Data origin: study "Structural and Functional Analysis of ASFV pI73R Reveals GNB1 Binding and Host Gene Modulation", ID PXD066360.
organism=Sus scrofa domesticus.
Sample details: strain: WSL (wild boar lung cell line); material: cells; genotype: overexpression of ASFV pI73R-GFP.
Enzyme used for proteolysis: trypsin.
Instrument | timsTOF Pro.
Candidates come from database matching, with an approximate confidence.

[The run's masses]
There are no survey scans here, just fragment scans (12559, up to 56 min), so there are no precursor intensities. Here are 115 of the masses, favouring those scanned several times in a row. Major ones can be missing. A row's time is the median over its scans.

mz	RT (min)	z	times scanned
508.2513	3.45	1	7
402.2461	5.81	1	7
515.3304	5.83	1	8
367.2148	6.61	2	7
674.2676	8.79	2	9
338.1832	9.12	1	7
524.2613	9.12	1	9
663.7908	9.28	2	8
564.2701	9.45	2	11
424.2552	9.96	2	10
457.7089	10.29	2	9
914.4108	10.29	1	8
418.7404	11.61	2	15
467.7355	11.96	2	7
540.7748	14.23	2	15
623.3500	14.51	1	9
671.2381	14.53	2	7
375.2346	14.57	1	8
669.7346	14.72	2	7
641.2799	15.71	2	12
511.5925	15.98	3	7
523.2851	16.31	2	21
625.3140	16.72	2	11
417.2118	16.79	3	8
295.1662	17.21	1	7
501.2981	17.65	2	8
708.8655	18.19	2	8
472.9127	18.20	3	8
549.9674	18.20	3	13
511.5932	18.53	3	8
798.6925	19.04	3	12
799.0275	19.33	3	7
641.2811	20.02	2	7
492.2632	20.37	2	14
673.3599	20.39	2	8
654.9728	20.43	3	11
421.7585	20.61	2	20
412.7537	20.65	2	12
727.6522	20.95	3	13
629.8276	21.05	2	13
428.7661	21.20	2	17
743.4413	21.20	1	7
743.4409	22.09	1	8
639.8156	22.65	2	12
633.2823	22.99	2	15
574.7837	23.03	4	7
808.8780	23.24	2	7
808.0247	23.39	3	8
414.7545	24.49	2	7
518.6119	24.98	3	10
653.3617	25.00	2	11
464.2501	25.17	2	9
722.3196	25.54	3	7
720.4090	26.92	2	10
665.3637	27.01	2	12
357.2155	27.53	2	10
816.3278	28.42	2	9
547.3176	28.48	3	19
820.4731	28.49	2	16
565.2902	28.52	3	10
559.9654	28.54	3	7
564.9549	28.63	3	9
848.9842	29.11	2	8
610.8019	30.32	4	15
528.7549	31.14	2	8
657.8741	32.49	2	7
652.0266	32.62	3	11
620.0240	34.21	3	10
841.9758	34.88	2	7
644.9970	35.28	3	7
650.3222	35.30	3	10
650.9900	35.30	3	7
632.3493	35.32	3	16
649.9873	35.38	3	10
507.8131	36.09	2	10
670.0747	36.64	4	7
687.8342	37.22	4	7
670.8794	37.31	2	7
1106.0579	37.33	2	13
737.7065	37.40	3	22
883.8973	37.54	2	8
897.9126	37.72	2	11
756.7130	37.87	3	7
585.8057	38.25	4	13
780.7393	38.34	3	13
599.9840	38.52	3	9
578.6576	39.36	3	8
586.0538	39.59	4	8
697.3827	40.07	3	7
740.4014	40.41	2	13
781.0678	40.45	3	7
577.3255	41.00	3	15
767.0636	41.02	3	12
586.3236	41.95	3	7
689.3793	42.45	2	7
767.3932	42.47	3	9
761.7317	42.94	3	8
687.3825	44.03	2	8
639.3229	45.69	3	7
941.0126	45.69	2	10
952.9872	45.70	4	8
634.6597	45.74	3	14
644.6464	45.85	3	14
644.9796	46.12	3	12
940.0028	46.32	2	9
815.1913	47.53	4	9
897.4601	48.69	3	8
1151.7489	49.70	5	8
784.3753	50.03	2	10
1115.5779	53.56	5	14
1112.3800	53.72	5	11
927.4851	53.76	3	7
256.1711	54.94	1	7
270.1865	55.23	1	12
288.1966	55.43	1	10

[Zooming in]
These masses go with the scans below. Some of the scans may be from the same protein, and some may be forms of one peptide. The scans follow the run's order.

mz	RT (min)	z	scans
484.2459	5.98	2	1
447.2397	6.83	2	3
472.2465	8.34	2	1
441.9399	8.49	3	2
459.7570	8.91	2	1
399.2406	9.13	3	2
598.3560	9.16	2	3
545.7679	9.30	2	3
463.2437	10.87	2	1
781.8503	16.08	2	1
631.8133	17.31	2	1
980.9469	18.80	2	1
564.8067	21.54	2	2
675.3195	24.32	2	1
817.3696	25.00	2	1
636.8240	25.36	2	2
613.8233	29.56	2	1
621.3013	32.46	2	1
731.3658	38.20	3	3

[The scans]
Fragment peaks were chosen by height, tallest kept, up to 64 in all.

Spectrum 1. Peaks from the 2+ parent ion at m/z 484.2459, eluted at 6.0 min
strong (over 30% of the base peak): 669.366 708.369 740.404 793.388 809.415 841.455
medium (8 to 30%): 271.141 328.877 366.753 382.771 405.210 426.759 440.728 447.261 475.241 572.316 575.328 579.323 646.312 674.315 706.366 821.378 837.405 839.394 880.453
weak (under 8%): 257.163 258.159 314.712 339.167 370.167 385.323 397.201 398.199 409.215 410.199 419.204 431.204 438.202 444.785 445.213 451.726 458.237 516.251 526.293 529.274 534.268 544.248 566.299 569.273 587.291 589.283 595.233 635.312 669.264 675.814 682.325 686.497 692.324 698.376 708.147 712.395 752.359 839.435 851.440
Annotated peaks: 579.323 = y4, 708.369 = y5 +E, 809.415 = y6 +T, 405.210 = y6^2, 880.453 = y7 +A, 440.728 = y7^2, 674.315 = b6, 821.378 = b7 +F, 646.312 = a6, 793.388 = a7, 475.241 = precursor-H2O^2, 458.237 = int(ATER)
Call: SATEREFK
Assignment confidence: 99%

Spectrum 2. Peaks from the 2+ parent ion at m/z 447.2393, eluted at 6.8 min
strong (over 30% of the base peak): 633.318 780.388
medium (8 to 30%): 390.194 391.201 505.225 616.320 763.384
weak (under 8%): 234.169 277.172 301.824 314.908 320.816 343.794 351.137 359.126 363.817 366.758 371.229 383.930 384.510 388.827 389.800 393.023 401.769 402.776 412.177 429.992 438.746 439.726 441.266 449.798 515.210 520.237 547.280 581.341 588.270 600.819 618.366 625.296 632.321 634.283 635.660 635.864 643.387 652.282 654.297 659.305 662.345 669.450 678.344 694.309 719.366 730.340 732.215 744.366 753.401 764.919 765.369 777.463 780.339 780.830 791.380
Annotated peaks: 390.194 = y4, 505.225 = y5 +D, 780.388 = y7 +FK, 633.318 = b5, 730.340 = b7-NH3, 391.201 = int(FKD), 520.237 = int(FKDE)
Call: IFKDEGGK
Assignment confidence: 85%

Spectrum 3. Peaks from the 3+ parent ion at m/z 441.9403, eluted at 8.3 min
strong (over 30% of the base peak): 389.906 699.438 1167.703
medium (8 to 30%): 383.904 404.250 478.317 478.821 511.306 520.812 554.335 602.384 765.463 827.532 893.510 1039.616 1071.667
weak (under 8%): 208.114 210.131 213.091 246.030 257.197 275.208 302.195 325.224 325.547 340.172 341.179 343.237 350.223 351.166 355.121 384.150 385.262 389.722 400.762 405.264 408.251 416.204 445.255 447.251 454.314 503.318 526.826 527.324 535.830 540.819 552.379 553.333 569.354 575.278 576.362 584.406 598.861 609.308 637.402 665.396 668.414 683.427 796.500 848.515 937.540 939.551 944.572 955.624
Annotated peaks: 275.208 = y2 +KK, 404.250 = y3 +E, 503.318 = y4 +V, 602.384 = y5 +V, 699.438 = y6 +P, 350.223 = y6^2, 827.532 = y7 +K, 955.624 = y8 +K, 478.317 = y8^2, 535.830 = y9^2 +D, 1167.703 = y10 +P, 389.906 = y10^3, 257.197 = y2-H2O, 405.264 = y7-H2O^2, 526.826 = y9-H2O^2, 351.166 = b4-H2O, 325.224 = int(KPV), 341.179 = int(PDK), 553.333 = int(PVVEK), 665.396 = int(PDKKPV)
Call: GVPDKKPVVEKK
Assignment confidence: 99%

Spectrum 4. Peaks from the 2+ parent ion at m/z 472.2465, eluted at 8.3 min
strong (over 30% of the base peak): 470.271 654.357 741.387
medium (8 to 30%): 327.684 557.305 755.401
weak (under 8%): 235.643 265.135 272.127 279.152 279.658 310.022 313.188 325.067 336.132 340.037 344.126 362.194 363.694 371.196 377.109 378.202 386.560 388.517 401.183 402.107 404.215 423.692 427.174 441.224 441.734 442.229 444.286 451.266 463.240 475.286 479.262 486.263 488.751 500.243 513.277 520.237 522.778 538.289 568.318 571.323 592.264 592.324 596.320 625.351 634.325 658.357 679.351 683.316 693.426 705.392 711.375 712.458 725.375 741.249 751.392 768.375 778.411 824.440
Annotated peaks: 470.271 = y4, 235.643 = y4^2, 557.305 = y5 +S, 279.152 = y5^2, 654.357 = y6 +P, 327.684 = y6^2, 741.387 = y7 +S, 371.196 = y7^2, 362.194 = y7-H2O^2, 824.440 = y8-H2O, 272.127 = b3-H2O, 463.240 = precursor-H2O^2
Call: TTSPSPTPR
Assignment confidence: 90%

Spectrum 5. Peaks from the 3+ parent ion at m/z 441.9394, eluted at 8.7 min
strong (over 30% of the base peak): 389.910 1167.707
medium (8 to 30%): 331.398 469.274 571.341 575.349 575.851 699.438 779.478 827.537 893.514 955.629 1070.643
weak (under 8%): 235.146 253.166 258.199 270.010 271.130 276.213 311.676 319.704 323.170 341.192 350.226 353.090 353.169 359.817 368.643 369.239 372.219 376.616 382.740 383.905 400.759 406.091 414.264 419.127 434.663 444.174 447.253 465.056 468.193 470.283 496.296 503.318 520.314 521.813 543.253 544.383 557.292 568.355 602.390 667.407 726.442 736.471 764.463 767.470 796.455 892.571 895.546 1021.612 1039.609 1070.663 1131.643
The same precursor as scan 3 and at about the same time. The peaks in common include that scan's y4, y5, y6, y6^2, y7, y8, y10 and y10^3.
Annotated peaks: 503.318 = y4, 602.390 = y5 +V, 699.438 = y6 +P, 350.226 = y6^2, 827.537 = y7 +K, 414.264 = y7^2, 955.629 = y8 +K, 1070.663 = y9 +D, 1167.707 = y10 +P, 389.910 = y10^3, 575.349 = y10-H2O^2, 575.851 = y10-NH3^2, 469.274 = int(PDKK)
Call: GVPDKKPVVEKK
Assignment confidence: 99%

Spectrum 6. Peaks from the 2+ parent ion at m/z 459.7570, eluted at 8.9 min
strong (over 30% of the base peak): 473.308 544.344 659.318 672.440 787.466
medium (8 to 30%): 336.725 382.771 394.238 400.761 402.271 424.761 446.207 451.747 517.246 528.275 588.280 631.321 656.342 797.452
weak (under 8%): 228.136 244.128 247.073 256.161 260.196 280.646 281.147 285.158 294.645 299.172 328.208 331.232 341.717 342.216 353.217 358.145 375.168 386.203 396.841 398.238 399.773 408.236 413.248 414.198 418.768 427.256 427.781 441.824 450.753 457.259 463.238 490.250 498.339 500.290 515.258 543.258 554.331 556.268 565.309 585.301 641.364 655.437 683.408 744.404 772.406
Annotated peaks: 260.196 = y2 +LK, 331.232 = y3 +A, 402.271 = y4 +A, 473.308 = y5 +A, 544.344 = y6 +A, 672.440 = y7 +K, 336.725 = y7^2, 787.466 = y8 +D, 394.238 = y8^2, 247.073 = b2 +MD, 375.168 = b3 +K, 446.207 = b4 +A, 517.246 = b5 +A, 588.280 = b6 +A, 294.645 = b6^2, 659.318 = b7 +A, 772.406 = b8 +L, 328.208 = y7-NH3^2, 358.145 = b3-NH3, 631.321 = a7, 744.404 = a8, 450.753 = precursor-H2O^2, 244.128 = int(DK), 285.158 = int(AAAA), 342.216 = int(KAAA), 386.203 = int(DKAA)
Call: MDKAAAALK
Assignment confidence: 99%

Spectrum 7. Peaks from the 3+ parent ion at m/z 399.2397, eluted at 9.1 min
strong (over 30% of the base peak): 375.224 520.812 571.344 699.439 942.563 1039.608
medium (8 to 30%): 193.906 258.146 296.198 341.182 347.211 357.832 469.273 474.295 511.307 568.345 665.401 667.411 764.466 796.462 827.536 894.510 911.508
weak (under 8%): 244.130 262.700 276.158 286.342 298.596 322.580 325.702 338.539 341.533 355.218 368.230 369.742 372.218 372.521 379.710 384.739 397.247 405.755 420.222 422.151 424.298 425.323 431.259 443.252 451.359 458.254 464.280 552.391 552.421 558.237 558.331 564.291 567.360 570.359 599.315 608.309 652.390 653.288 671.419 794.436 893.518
Against scan 5, this peptide measures about 128.10 Da lighter. Moved by the same mass: scan 5's y4 to 375.224 (y3 here), y5 to 474.295 (y4 here), y6 to 571.344 (y5 here), y7 to 699.439 (y6 here), y8 to 827.536 (y7 here).
Annotated peaks: 276.158 = y2 +EK, 375.224 = y3 +V, 474.295 = y4 +V, 571.344 = y5 +P, 699.439 = y6 +K, 827.536 = y7 +K, 942.563 = y8 +D, 1039.608 = y9 +P, 347.211 = y9^3, 258.146 = y2-H2O, 405.755 = y7-NH3^2, 511.307 = y9-H2O^2, 244.130 = int(DK), 296.198 = int(PVV), 341.182 = int(PDK), 665.401 = int(PDKKPV)
Call: GVPDKKPVVEK
Assignment confidence: 99%

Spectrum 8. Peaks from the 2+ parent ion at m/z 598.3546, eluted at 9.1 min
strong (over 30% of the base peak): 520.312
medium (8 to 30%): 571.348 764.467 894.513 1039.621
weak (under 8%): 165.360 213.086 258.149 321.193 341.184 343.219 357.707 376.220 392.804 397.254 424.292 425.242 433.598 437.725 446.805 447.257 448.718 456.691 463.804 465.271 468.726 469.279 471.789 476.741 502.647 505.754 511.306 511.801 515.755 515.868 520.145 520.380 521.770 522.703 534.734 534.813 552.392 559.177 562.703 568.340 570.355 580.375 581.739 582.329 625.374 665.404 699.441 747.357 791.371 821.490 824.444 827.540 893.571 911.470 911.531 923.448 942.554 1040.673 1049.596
The same neutral mass as scan 7, in a different charge state and at about the same time. Shared peaks include that scan's y5, y6, y7, y8 and y9.
Annotated peaks: 571.348 = y5, 699.441 = y6 +K, 827.540 = y7 +K, 942.554 = y8 +D, 471.789 = y8^2, 1039.621 = y9 +P, 520.312 = y9^2, 625.374 = b6, 821.490 = b8 +PV, 1049.596 = b10 +VE, 258.149 = y2-H2O, 511.306 = y9-H2O^2, 511.801 = y9-NH3^2, 213.086 = int(PD), 341.184 = int(PDK), 424.292 = int(KPVV), 425.242 = int(PVVE), 469.279 = int(PDKK), 665.404 = int(PDKKPV)
Call: GVPDKKPVVEK
Assignment confidence: 99%

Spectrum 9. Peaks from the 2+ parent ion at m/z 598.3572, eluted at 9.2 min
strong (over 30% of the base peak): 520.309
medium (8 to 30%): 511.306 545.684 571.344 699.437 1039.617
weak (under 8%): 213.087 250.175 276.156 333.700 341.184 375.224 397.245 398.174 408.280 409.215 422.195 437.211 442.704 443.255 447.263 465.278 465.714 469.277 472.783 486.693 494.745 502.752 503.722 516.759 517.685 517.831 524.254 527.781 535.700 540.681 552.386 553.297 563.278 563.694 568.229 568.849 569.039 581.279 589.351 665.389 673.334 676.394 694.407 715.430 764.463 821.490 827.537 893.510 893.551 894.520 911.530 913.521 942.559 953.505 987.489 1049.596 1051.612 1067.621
The same neutral mass as scan 7, at another charge and at about the same time. The peaks in common include scan 7's y2, y3, y5, y6, y7, y8 and y9.
Annotated peaks: 276.156 = y2 +EK, 375.224 = y3 +V, 571.344 = y5 +PV, 699.437 = y6 +K, 827.537 = y7 +K, 942.559 = y8 +D, 1039.617 = y9 +P, 520.309 = y9^2, 821.490 = b8, 1049.596 = b10 +VE, 511.306 = y9-H2O^2, 589.351 = precursor-H2O^2, 213.087 = int(PD), 341.184 = int(PDK), 469.277 = int(PDKK)
Call: GVPDKKPVVEK
Assignment confidence: 99%

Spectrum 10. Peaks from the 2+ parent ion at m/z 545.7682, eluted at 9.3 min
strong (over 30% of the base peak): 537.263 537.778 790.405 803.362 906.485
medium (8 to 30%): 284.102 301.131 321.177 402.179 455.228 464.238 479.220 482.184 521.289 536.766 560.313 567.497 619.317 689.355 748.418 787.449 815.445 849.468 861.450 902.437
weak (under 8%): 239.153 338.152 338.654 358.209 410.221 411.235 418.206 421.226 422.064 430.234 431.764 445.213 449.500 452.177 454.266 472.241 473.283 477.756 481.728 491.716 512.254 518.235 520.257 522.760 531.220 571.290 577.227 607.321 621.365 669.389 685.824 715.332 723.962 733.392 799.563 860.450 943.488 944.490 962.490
Annotated peaks: 473.283 = y4, 560.313 = y5 +S, 689.355 = y6 +E, 790.405 = y7 +T, 464.238 = y8^2 +H, 301.131 = b2 +YH, 402.179 = b3 +T, 531.220 = b4 +E, 455.228 = y8-H2O^2, 536.766 = precursor-H2O^2, 537.263 = precursor-NH3^2
Call: YHTESLQGR
Assignment confidence: 99%

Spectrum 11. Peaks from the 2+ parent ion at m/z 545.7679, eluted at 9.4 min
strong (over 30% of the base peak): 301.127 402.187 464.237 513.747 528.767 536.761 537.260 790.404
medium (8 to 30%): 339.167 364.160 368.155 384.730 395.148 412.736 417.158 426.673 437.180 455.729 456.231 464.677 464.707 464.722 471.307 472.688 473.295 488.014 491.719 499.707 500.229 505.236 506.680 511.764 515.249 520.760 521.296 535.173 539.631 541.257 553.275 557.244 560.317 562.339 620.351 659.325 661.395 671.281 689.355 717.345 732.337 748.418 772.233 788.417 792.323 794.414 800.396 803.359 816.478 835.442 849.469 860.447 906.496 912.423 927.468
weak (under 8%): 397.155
Same precursor as scan 10 and at about the same time. Recurring here: scan 10's b2, y5, y6, y7 and y8^2.
Annotated peaks: 560.317 = y5, 689.355 = y6 +E, 790.404 = y7 +T, 927.468 = y8 +H, 464.237 = y8^2, 301.127 = b2 +YH, 455.729 = y8-NH3^2, 536.761 = precursor-H2O^2, 537.260 = precursor-NH3^2, 368.155 = int(HTE)
Call: YHTESLQGR
Assignment confidence: 95%

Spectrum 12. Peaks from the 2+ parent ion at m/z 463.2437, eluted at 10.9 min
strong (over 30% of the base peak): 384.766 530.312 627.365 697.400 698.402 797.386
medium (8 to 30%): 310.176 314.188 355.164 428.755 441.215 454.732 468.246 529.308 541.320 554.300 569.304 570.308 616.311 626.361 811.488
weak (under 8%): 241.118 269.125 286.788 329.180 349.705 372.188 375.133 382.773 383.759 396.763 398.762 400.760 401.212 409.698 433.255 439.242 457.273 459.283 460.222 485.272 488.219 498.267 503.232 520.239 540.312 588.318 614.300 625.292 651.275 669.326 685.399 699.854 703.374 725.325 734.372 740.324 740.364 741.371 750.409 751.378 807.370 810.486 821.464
Annotated peaks: 310.176 = y2 +YK, 441.215 = y3 +M, 554.300 = y4 +I, 669.326 = y5 +D, 740.364 = y6 +A, 797.386 = y7 +G, 372.188 = b4, 485.272 = b5 +I, 616.311 = b6 +M, 355.164 = b4-NH3, 468.246 = b5-NH3, 457.273 = a5, 588.318 = a6, 454.732 = precursor-NH3^2
Call: KGADIMYK
Assignment confidence: 99%

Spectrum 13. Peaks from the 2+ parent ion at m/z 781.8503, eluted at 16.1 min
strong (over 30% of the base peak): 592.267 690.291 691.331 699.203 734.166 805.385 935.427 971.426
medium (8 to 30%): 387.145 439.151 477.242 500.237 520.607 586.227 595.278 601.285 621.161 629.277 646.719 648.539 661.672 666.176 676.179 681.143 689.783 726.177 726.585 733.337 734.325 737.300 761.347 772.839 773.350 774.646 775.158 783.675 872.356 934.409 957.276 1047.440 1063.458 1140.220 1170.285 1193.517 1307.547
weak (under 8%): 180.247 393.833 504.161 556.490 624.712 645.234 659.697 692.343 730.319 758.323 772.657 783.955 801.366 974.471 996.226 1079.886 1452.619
Annotated peaks: 477.242 = y4, 592.267 = y5 +D, 691.331 = y6 +V, 805.385 = y7 +N, 934.409 = y8 +E, 1063.458 = y9 +E, 1307.547 = y11 +DE, 689.783 = y12^2 +A, 500.237 = b5, 629.277 = b6 +E, 758.323 = b7 +E, 872.356 = b8 +N, 971.426 = b9 +V, 601.285 = a6, 730.319 = a7, 772.839 = precursor-H2O^2, 773.350 = precursor-NH3^2, 690.291 = y12^2 13C
Call: LAADEEENVDSNTR
Assignment confidence: 99%

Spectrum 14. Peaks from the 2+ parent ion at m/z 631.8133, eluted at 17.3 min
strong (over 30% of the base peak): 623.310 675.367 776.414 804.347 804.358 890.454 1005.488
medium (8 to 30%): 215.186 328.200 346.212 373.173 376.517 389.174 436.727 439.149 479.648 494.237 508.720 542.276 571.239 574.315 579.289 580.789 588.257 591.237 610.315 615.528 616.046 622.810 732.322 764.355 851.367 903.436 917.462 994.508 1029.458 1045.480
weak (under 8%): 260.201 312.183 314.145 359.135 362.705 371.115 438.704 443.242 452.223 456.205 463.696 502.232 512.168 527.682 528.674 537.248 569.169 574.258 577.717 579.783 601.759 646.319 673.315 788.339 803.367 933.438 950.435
Annotated peaks: 346.212 = y3 +QAK, 574.315 = y5 +DL, 675.367 = y6 +T, 776.414 = y7 +T, 890.454 = y8 +N, 1005.488 = y9 +D, 373.173 = b4, 588.257 = b6 +NT, 804.347 = b8 +TD, 1045.480 = b10 +LQ, 328.200 = y3-H2O, 436.727 = y8-H2O^2, 494.237 = y9-H2O^2, 579.289 = y11-H2O^2, 579.783 = y11-NH3^2, 571.239 = b6-NH3, 622.810 = precursor-H2O^2, 623.310 = precursor-NH3^2
Call: SGIDNTTDLQAK
Assignment confidence: 99%

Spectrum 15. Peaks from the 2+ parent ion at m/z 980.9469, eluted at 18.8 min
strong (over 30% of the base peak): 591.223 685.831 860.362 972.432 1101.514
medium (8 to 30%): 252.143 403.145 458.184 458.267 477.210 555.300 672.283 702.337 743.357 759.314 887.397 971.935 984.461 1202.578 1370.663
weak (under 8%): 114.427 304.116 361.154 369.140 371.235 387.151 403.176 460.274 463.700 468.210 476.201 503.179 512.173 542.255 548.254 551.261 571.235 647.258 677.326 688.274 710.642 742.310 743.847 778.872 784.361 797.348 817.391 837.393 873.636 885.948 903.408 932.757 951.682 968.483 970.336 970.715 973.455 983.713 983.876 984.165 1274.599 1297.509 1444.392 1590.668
Annotated peaks: 371.235 = y3 +PVR, 458.267 = y4 +S, 702.337 = y6 +ED, 903.408 = y8 +SN, 1101.514 = y10 +PT, 551.261 = y10^2, 1202.578 = y11 +T, 1370.663 = y13 +PA, 685.831 = y13^2, 743.357 = y14^2 +D, 778.872 = y15^2 +A, 476.201 = b5, 591.223 = b6 +D, 688.274 = b7 +P, 759.314 = b8 +A, 860.362 = b9 +T, 1590.668 = b16, 542.255 = y10-H2O^2, 677.326 = y13-NH3^2, 387.151 = b4-H2O, 458.184 = b5-H2O, 971.935 = precursor-H2O^2, 972.432 = precursor-NH3^2, 403.145 = int(TDAD)
Call: TSTDADPATPTSNEDSPVR
Assignment confidence: 90%

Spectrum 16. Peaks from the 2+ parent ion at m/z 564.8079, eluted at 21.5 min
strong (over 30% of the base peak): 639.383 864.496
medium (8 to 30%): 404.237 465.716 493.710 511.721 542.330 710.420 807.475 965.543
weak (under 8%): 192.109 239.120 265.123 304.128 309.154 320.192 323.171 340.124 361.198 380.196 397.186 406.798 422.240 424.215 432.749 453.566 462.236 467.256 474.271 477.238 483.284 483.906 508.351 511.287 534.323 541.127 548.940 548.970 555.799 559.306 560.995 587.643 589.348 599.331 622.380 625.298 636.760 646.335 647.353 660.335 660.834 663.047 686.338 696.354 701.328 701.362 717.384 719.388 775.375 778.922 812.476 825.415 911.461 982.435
Annotated peaks: 542.330 = y5, 639.383 = y6 +P, 320.192 = y6^2, 710.420 = y7 +A, 807.475 = y8 +P, 404.237 = y8^2, 864.496 = y9 +G, 432.749 = y9^2, 965.543 = y10 +T, 265.123 = b2 +YT, 911.461 = b9, 474.271 = y10-H2O^2, 304.128 = b3-H2O, 555.799 = precursor-H2O^2, 309.154 = int(PPN), 323.171 = int(GPAP), 422.240 = int(PPNL)
Call: YTGPAPPNLAK
Assignment confidence: 99%

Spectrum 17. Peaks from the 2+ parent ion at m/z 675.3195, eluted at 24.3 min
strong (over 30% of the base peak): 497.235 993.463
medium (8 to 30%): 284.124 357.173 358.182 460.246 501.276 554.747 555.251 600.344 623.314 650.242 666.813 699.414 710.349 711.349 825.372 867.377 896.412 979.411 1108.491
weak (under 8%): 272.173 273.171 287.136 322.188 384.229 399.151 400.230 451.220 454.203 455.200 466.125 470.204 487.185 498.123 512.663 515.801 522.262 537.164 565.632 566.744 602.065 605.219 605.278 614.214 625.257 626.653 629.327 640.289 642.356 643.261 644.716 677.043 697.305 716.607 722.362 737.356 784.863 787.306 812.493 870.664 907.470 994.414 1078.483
Annotated peaks: 322.188 = y2 +FR, 522.262 = y4 +AE, 623.314 = y5 +T, 710.349 = y6 +S, 825.372 = y7 +D, 896.412 = y8 +A, 993.463 = y9 +P, 497.235 = y9^2, 1108.491 = y10 +D, 554.747 = y10^2, 357.173 = b4, 640.289 = b7 +PAD, 666.813 = precursor-NH3^2, 284.124 = int(DPA), 399.151 = int(DPAD), 555.251 = y10^2 13C
Call: AAVDPADSTAEFR
Assignment confidence: 99%

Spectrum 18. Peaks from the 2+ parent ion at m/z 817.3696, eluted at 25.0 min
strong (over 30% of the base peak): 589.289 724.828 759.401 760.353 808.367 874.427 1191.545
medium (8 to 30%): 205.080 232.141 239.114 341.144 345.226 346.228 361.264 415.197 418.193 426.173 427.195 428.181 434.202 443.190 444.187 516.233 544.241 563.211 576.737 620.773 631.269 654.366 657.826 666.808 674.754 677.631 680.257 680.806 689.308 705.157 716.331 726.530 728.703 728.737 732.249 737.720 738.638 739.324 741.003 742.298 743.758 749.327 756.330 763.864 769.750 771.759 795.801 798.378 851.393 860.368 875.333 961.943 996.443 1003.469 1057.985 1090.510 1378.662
Annotated peaks: 232.141 = y2 +GR, 345.226 = y3 +I, 589.289 = y5 +ED, 759.401 = y7 +GL, 874.427 = y8 +D, 1003.469 = y9 +E, 1090.510 = y10 +S, 1191.545 = y11 +T, 689.308 = y13^2 +GE, 724.828 = y14^2 +A, 760.353 = y15^2 +A, 443.190 = b5, 544.241 = b6 +T, 631.269 = b7 +S, 875.333 = b9 +ED, 680.806 = y13-NH3^2, 239.114 = b3-H2O, 742.298 = b8-H2O, 415.197 = a5, 808.367 = precursor-H2O^2
Call: NAAGETSEDGLEDIGR
Assignment confidence: 99%

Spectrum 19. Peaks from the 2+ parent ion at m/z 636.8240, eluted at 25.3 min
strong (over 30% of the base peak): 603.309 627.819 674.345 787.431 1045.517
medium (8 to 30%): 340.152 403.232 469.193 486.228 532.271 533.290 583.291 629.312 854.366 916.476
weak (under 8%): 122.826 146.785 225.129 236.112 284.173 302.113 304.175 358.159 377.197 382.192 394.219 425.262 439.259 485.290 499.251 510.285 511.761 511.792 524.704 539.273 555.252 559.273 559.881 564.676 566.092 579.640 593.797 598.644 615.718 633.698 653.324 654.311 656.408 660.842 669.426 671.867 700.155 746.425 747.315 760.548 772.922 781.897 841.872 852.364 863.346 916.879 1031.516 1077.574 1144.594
Annotated peaks: 403.232 = y3 +VER, 532.271 = y4 +E, 603.309 = y5 +A, 674.345 = y6 +A, 787.431 = y7 +L, 394.219 = y7^2, 916.476 = y8 +E, 1045.517 = y9 +E, 1144.594 = y10 +V, 486.228 = b4, 340.152 = b3-NH3, 469.193 = b4-NH3, 653.324 = b6-NH3, 627.819 = precursor-H2O^2, 358.159 = int(VEE)
Call: QVEELAAEVER
Assignment confidence: 99%

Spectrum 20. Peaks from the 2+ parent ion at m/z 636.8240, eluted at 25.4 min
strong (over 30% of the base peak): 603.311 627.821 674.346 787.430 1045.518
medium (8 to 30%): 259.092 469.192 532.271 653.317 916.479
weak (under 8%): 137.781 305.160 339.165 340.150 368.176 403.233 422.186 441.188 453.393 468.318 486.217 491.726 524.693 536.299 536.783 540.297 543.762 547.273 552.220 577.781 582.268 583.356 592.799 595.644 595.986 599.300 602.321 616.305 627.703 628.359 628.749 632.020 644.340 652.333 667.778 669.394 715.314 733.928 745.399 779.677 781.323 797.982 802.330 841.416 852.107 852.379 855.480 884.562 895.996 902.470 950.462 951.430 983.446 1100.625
Same precursor as scan 19 and at about the same time. The peaks in common include that scan's b4, y3, y4, y5, y6, y7, y8 and y9.
Annotated peaks: 403.233 = y3 +VER, 532.271 = y4 +E, 603.311 = y5 +A, 674.346 = y6 +A, 787.430 = y7 +L, 916.479 = y8 +E, 1045.518 = y9 +E, 486.217 = b4, 599.300 = b5 +L, 339.165 = b3-H2O, 340.150 = b3-NH3, 469.192 = b4-NH3, 582.268 = b5-NH3, 652.333 = b6-H2O, 653.317 = b6-NH3, 627.821 = precursor-H2O^2, 259.092 = int(EE)
Call: QVEELAAEVER
Assignment confidence: 99%

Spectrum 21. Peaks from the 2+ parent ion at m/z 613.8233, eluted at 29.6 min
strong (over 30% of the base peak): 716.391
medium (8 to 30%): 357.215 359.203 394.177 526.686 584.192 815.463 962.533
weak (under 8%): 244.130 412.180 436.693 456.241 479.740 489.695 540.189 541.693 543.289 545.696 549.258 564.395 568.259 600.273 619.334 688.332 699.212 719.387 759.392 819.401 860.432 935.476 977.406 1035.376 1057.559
Annotated peaks: 619.334 = y6, 716.391 = y7 +P, 815.463 = y8 +V, 962.533 = y9 +F, 412.180 = b3 +YTF, 244.130 = y2-NH3, 357.215 = y3-NH3, 394.177 = b3-H2O, 456.241 = int(PSASL)
Call: YTFVPSASLNK
Assignment confidence: 90%

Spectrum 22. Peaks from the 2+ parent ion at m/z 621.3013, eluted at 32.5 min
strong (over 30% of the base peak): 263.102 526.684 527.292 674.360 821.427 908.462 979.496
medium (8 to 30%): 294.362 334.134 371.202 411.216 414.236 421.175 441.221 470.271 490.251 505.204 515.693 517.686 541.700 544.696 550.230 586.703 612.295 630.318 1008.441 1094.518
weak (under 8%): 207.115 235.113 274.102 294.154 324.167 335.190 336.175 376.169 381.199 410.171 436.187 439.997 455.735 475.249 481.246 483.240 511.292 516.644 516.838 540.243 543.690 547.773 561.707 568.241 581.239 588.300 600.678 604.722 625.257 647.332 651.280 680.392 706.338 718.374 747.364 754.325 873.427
Annotated peaks: 371.202 = y3 +HSK, 470.271 = y4 +V, 527.292 = y5 +G, 674.360 = y6 +F, 821.427 = y7 +F, 411.216 = y7^2, 908.462 = y8 +S, 979.496 = y9 +A, 490.251 = y9^2, 1094.518 = y10 +D, 547.773 = y10^2, 263.102 = b2 +FD, 334.134 = b3 +A, 421.175 = b4 +S, 568.241 = b5 +F, 1008.441 = b9, 481.246 = y9-H2O^2, 550.230 = b5-H2O, 754.325 = b7-H2O, 540.243 = a5, 612.295 = precursor-H2O^2, 274.102 = int(DAS), 294.154 = int(GVH), 324.167 = int(VHS), 441.221 = int(FGVH)
Call: FDASFFGVHSK
Assignment confidence: 99%

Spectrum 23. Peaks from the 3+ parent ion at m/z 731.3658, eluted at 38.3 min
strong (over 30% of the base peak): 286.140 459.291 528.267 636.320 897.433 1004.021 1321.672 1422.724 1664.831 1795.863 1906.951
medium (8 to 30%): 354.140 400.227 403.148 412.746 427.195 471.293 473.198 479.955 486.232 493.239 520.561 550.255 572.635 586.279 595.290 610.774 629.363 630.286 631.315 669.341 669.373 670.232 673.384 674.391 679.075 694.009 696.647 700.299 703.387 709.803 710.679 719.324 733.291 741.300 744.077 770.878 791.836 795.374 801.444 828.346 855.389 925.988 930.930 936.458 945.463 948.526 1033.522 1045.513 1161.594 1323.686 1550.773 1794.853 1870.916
Annotated peaks: 459.291 = y4, 673.384 = y6 +DV, 801.444 = y7 +Q, 948.526 = y8 +F, 1321.672 = y11 +PEF, 1422.724 = y12 +T, 1550.773 = y13 +Q, 1664.831 = y14 +N, 897.433 = y15^2 +E, 1906.951 = y16 +L, 636.320 = y16^3, 669.341 = y17^3 +V, 286.140 = b3 +DAV, 528.267 = b5 +LE, 945.463 = y16-NH3^2, 473.198 = int(ENQT)
Call: DAVLENQTPEFFQDVSKPK
Assignment confidence: 99%

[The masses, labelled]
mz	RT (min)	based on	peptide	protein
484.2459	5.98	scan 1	SATEREFK	SLC25A6
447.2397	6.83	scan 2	IFKDEGGK	SLC25A6
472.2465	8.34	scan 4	TTSPSPTPR	LMO7
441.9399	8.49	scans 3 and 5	GVPDKKPVVEKK	RPL4
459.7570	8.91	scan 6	MDKAAAALK	RPL4
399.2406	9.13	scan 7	GVPDKKPVVEK	RPL4
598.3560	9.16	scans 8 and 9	GVPDKKPVVEK	RPL4
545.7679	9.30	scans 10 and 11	YHTESLQGR	HEXIM2
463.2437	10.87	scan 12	KGADIMYK	SLC25A6
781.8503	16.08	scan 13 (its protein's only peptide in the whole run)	LAADEEENVDSNTR	TFRC (rests on one peptide)
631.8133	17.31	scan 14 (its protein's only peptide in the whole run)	SGIDNTTDLQAK	NUP153 (rests on one peptide)
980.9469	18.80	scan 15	TSTDADPATPTSNEDSPVR	Fatty acid synthase (A0A8D0N571)
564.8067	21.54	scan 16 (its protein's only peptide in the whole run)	YTGPAPPNLAK	UGT1A6 (rests on one peptide)
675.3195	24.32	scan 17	AAVDPADSTAEFR	Fatty acid synthase (A0A8D0N571)
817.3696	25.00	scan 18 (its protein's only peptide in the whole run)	NAAGETSEDGLEDIGR	TCF25 (rests on one peptide)
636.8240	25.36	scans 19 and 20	QVEELAAEVER	HEXIM2
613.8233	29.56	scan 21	YTFVPSASLNK	PDLIM7
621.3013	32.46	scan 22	FDASFFGVHSK	Fatty acid synthase (A0A8D0N571)
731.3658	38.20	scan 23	DAVLENQTPEFFQDVSKPK	Fatty acid synthase (A0A8D0N571)

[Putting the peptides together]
- Scans 1, 2 and 12: 3 peptides of ADP/ATP translocase 3 (SLC25A6, Q6QRN9). These scans cover residues 148-155, 245-252 and 261-268 of its 298 residues.
- Scans 3, 5, 6, 7, 8 and 9: 3 peptides of Large ribosomal subunit protein uL4 (RPL4, A0A0B8RT95). These scans cover residues 351-359 and 366-377 of its 427 residues.
- Scans 10, 11, 19 and 20: 2 peptides of HEXIM P-TEFb complex subunit 2 (HEXIM2, A0A8D1WLM1). These scans cover residues 207-215 and 255-265 of its 293 residues.
- Scans 15, 17, 22 and 23: 4 peptides of Fatty acid synthase (A0A8D0N571). These scans cover residues 60-70, 849-861, 1750-1768 and 1948-1966 of its 2265 residues.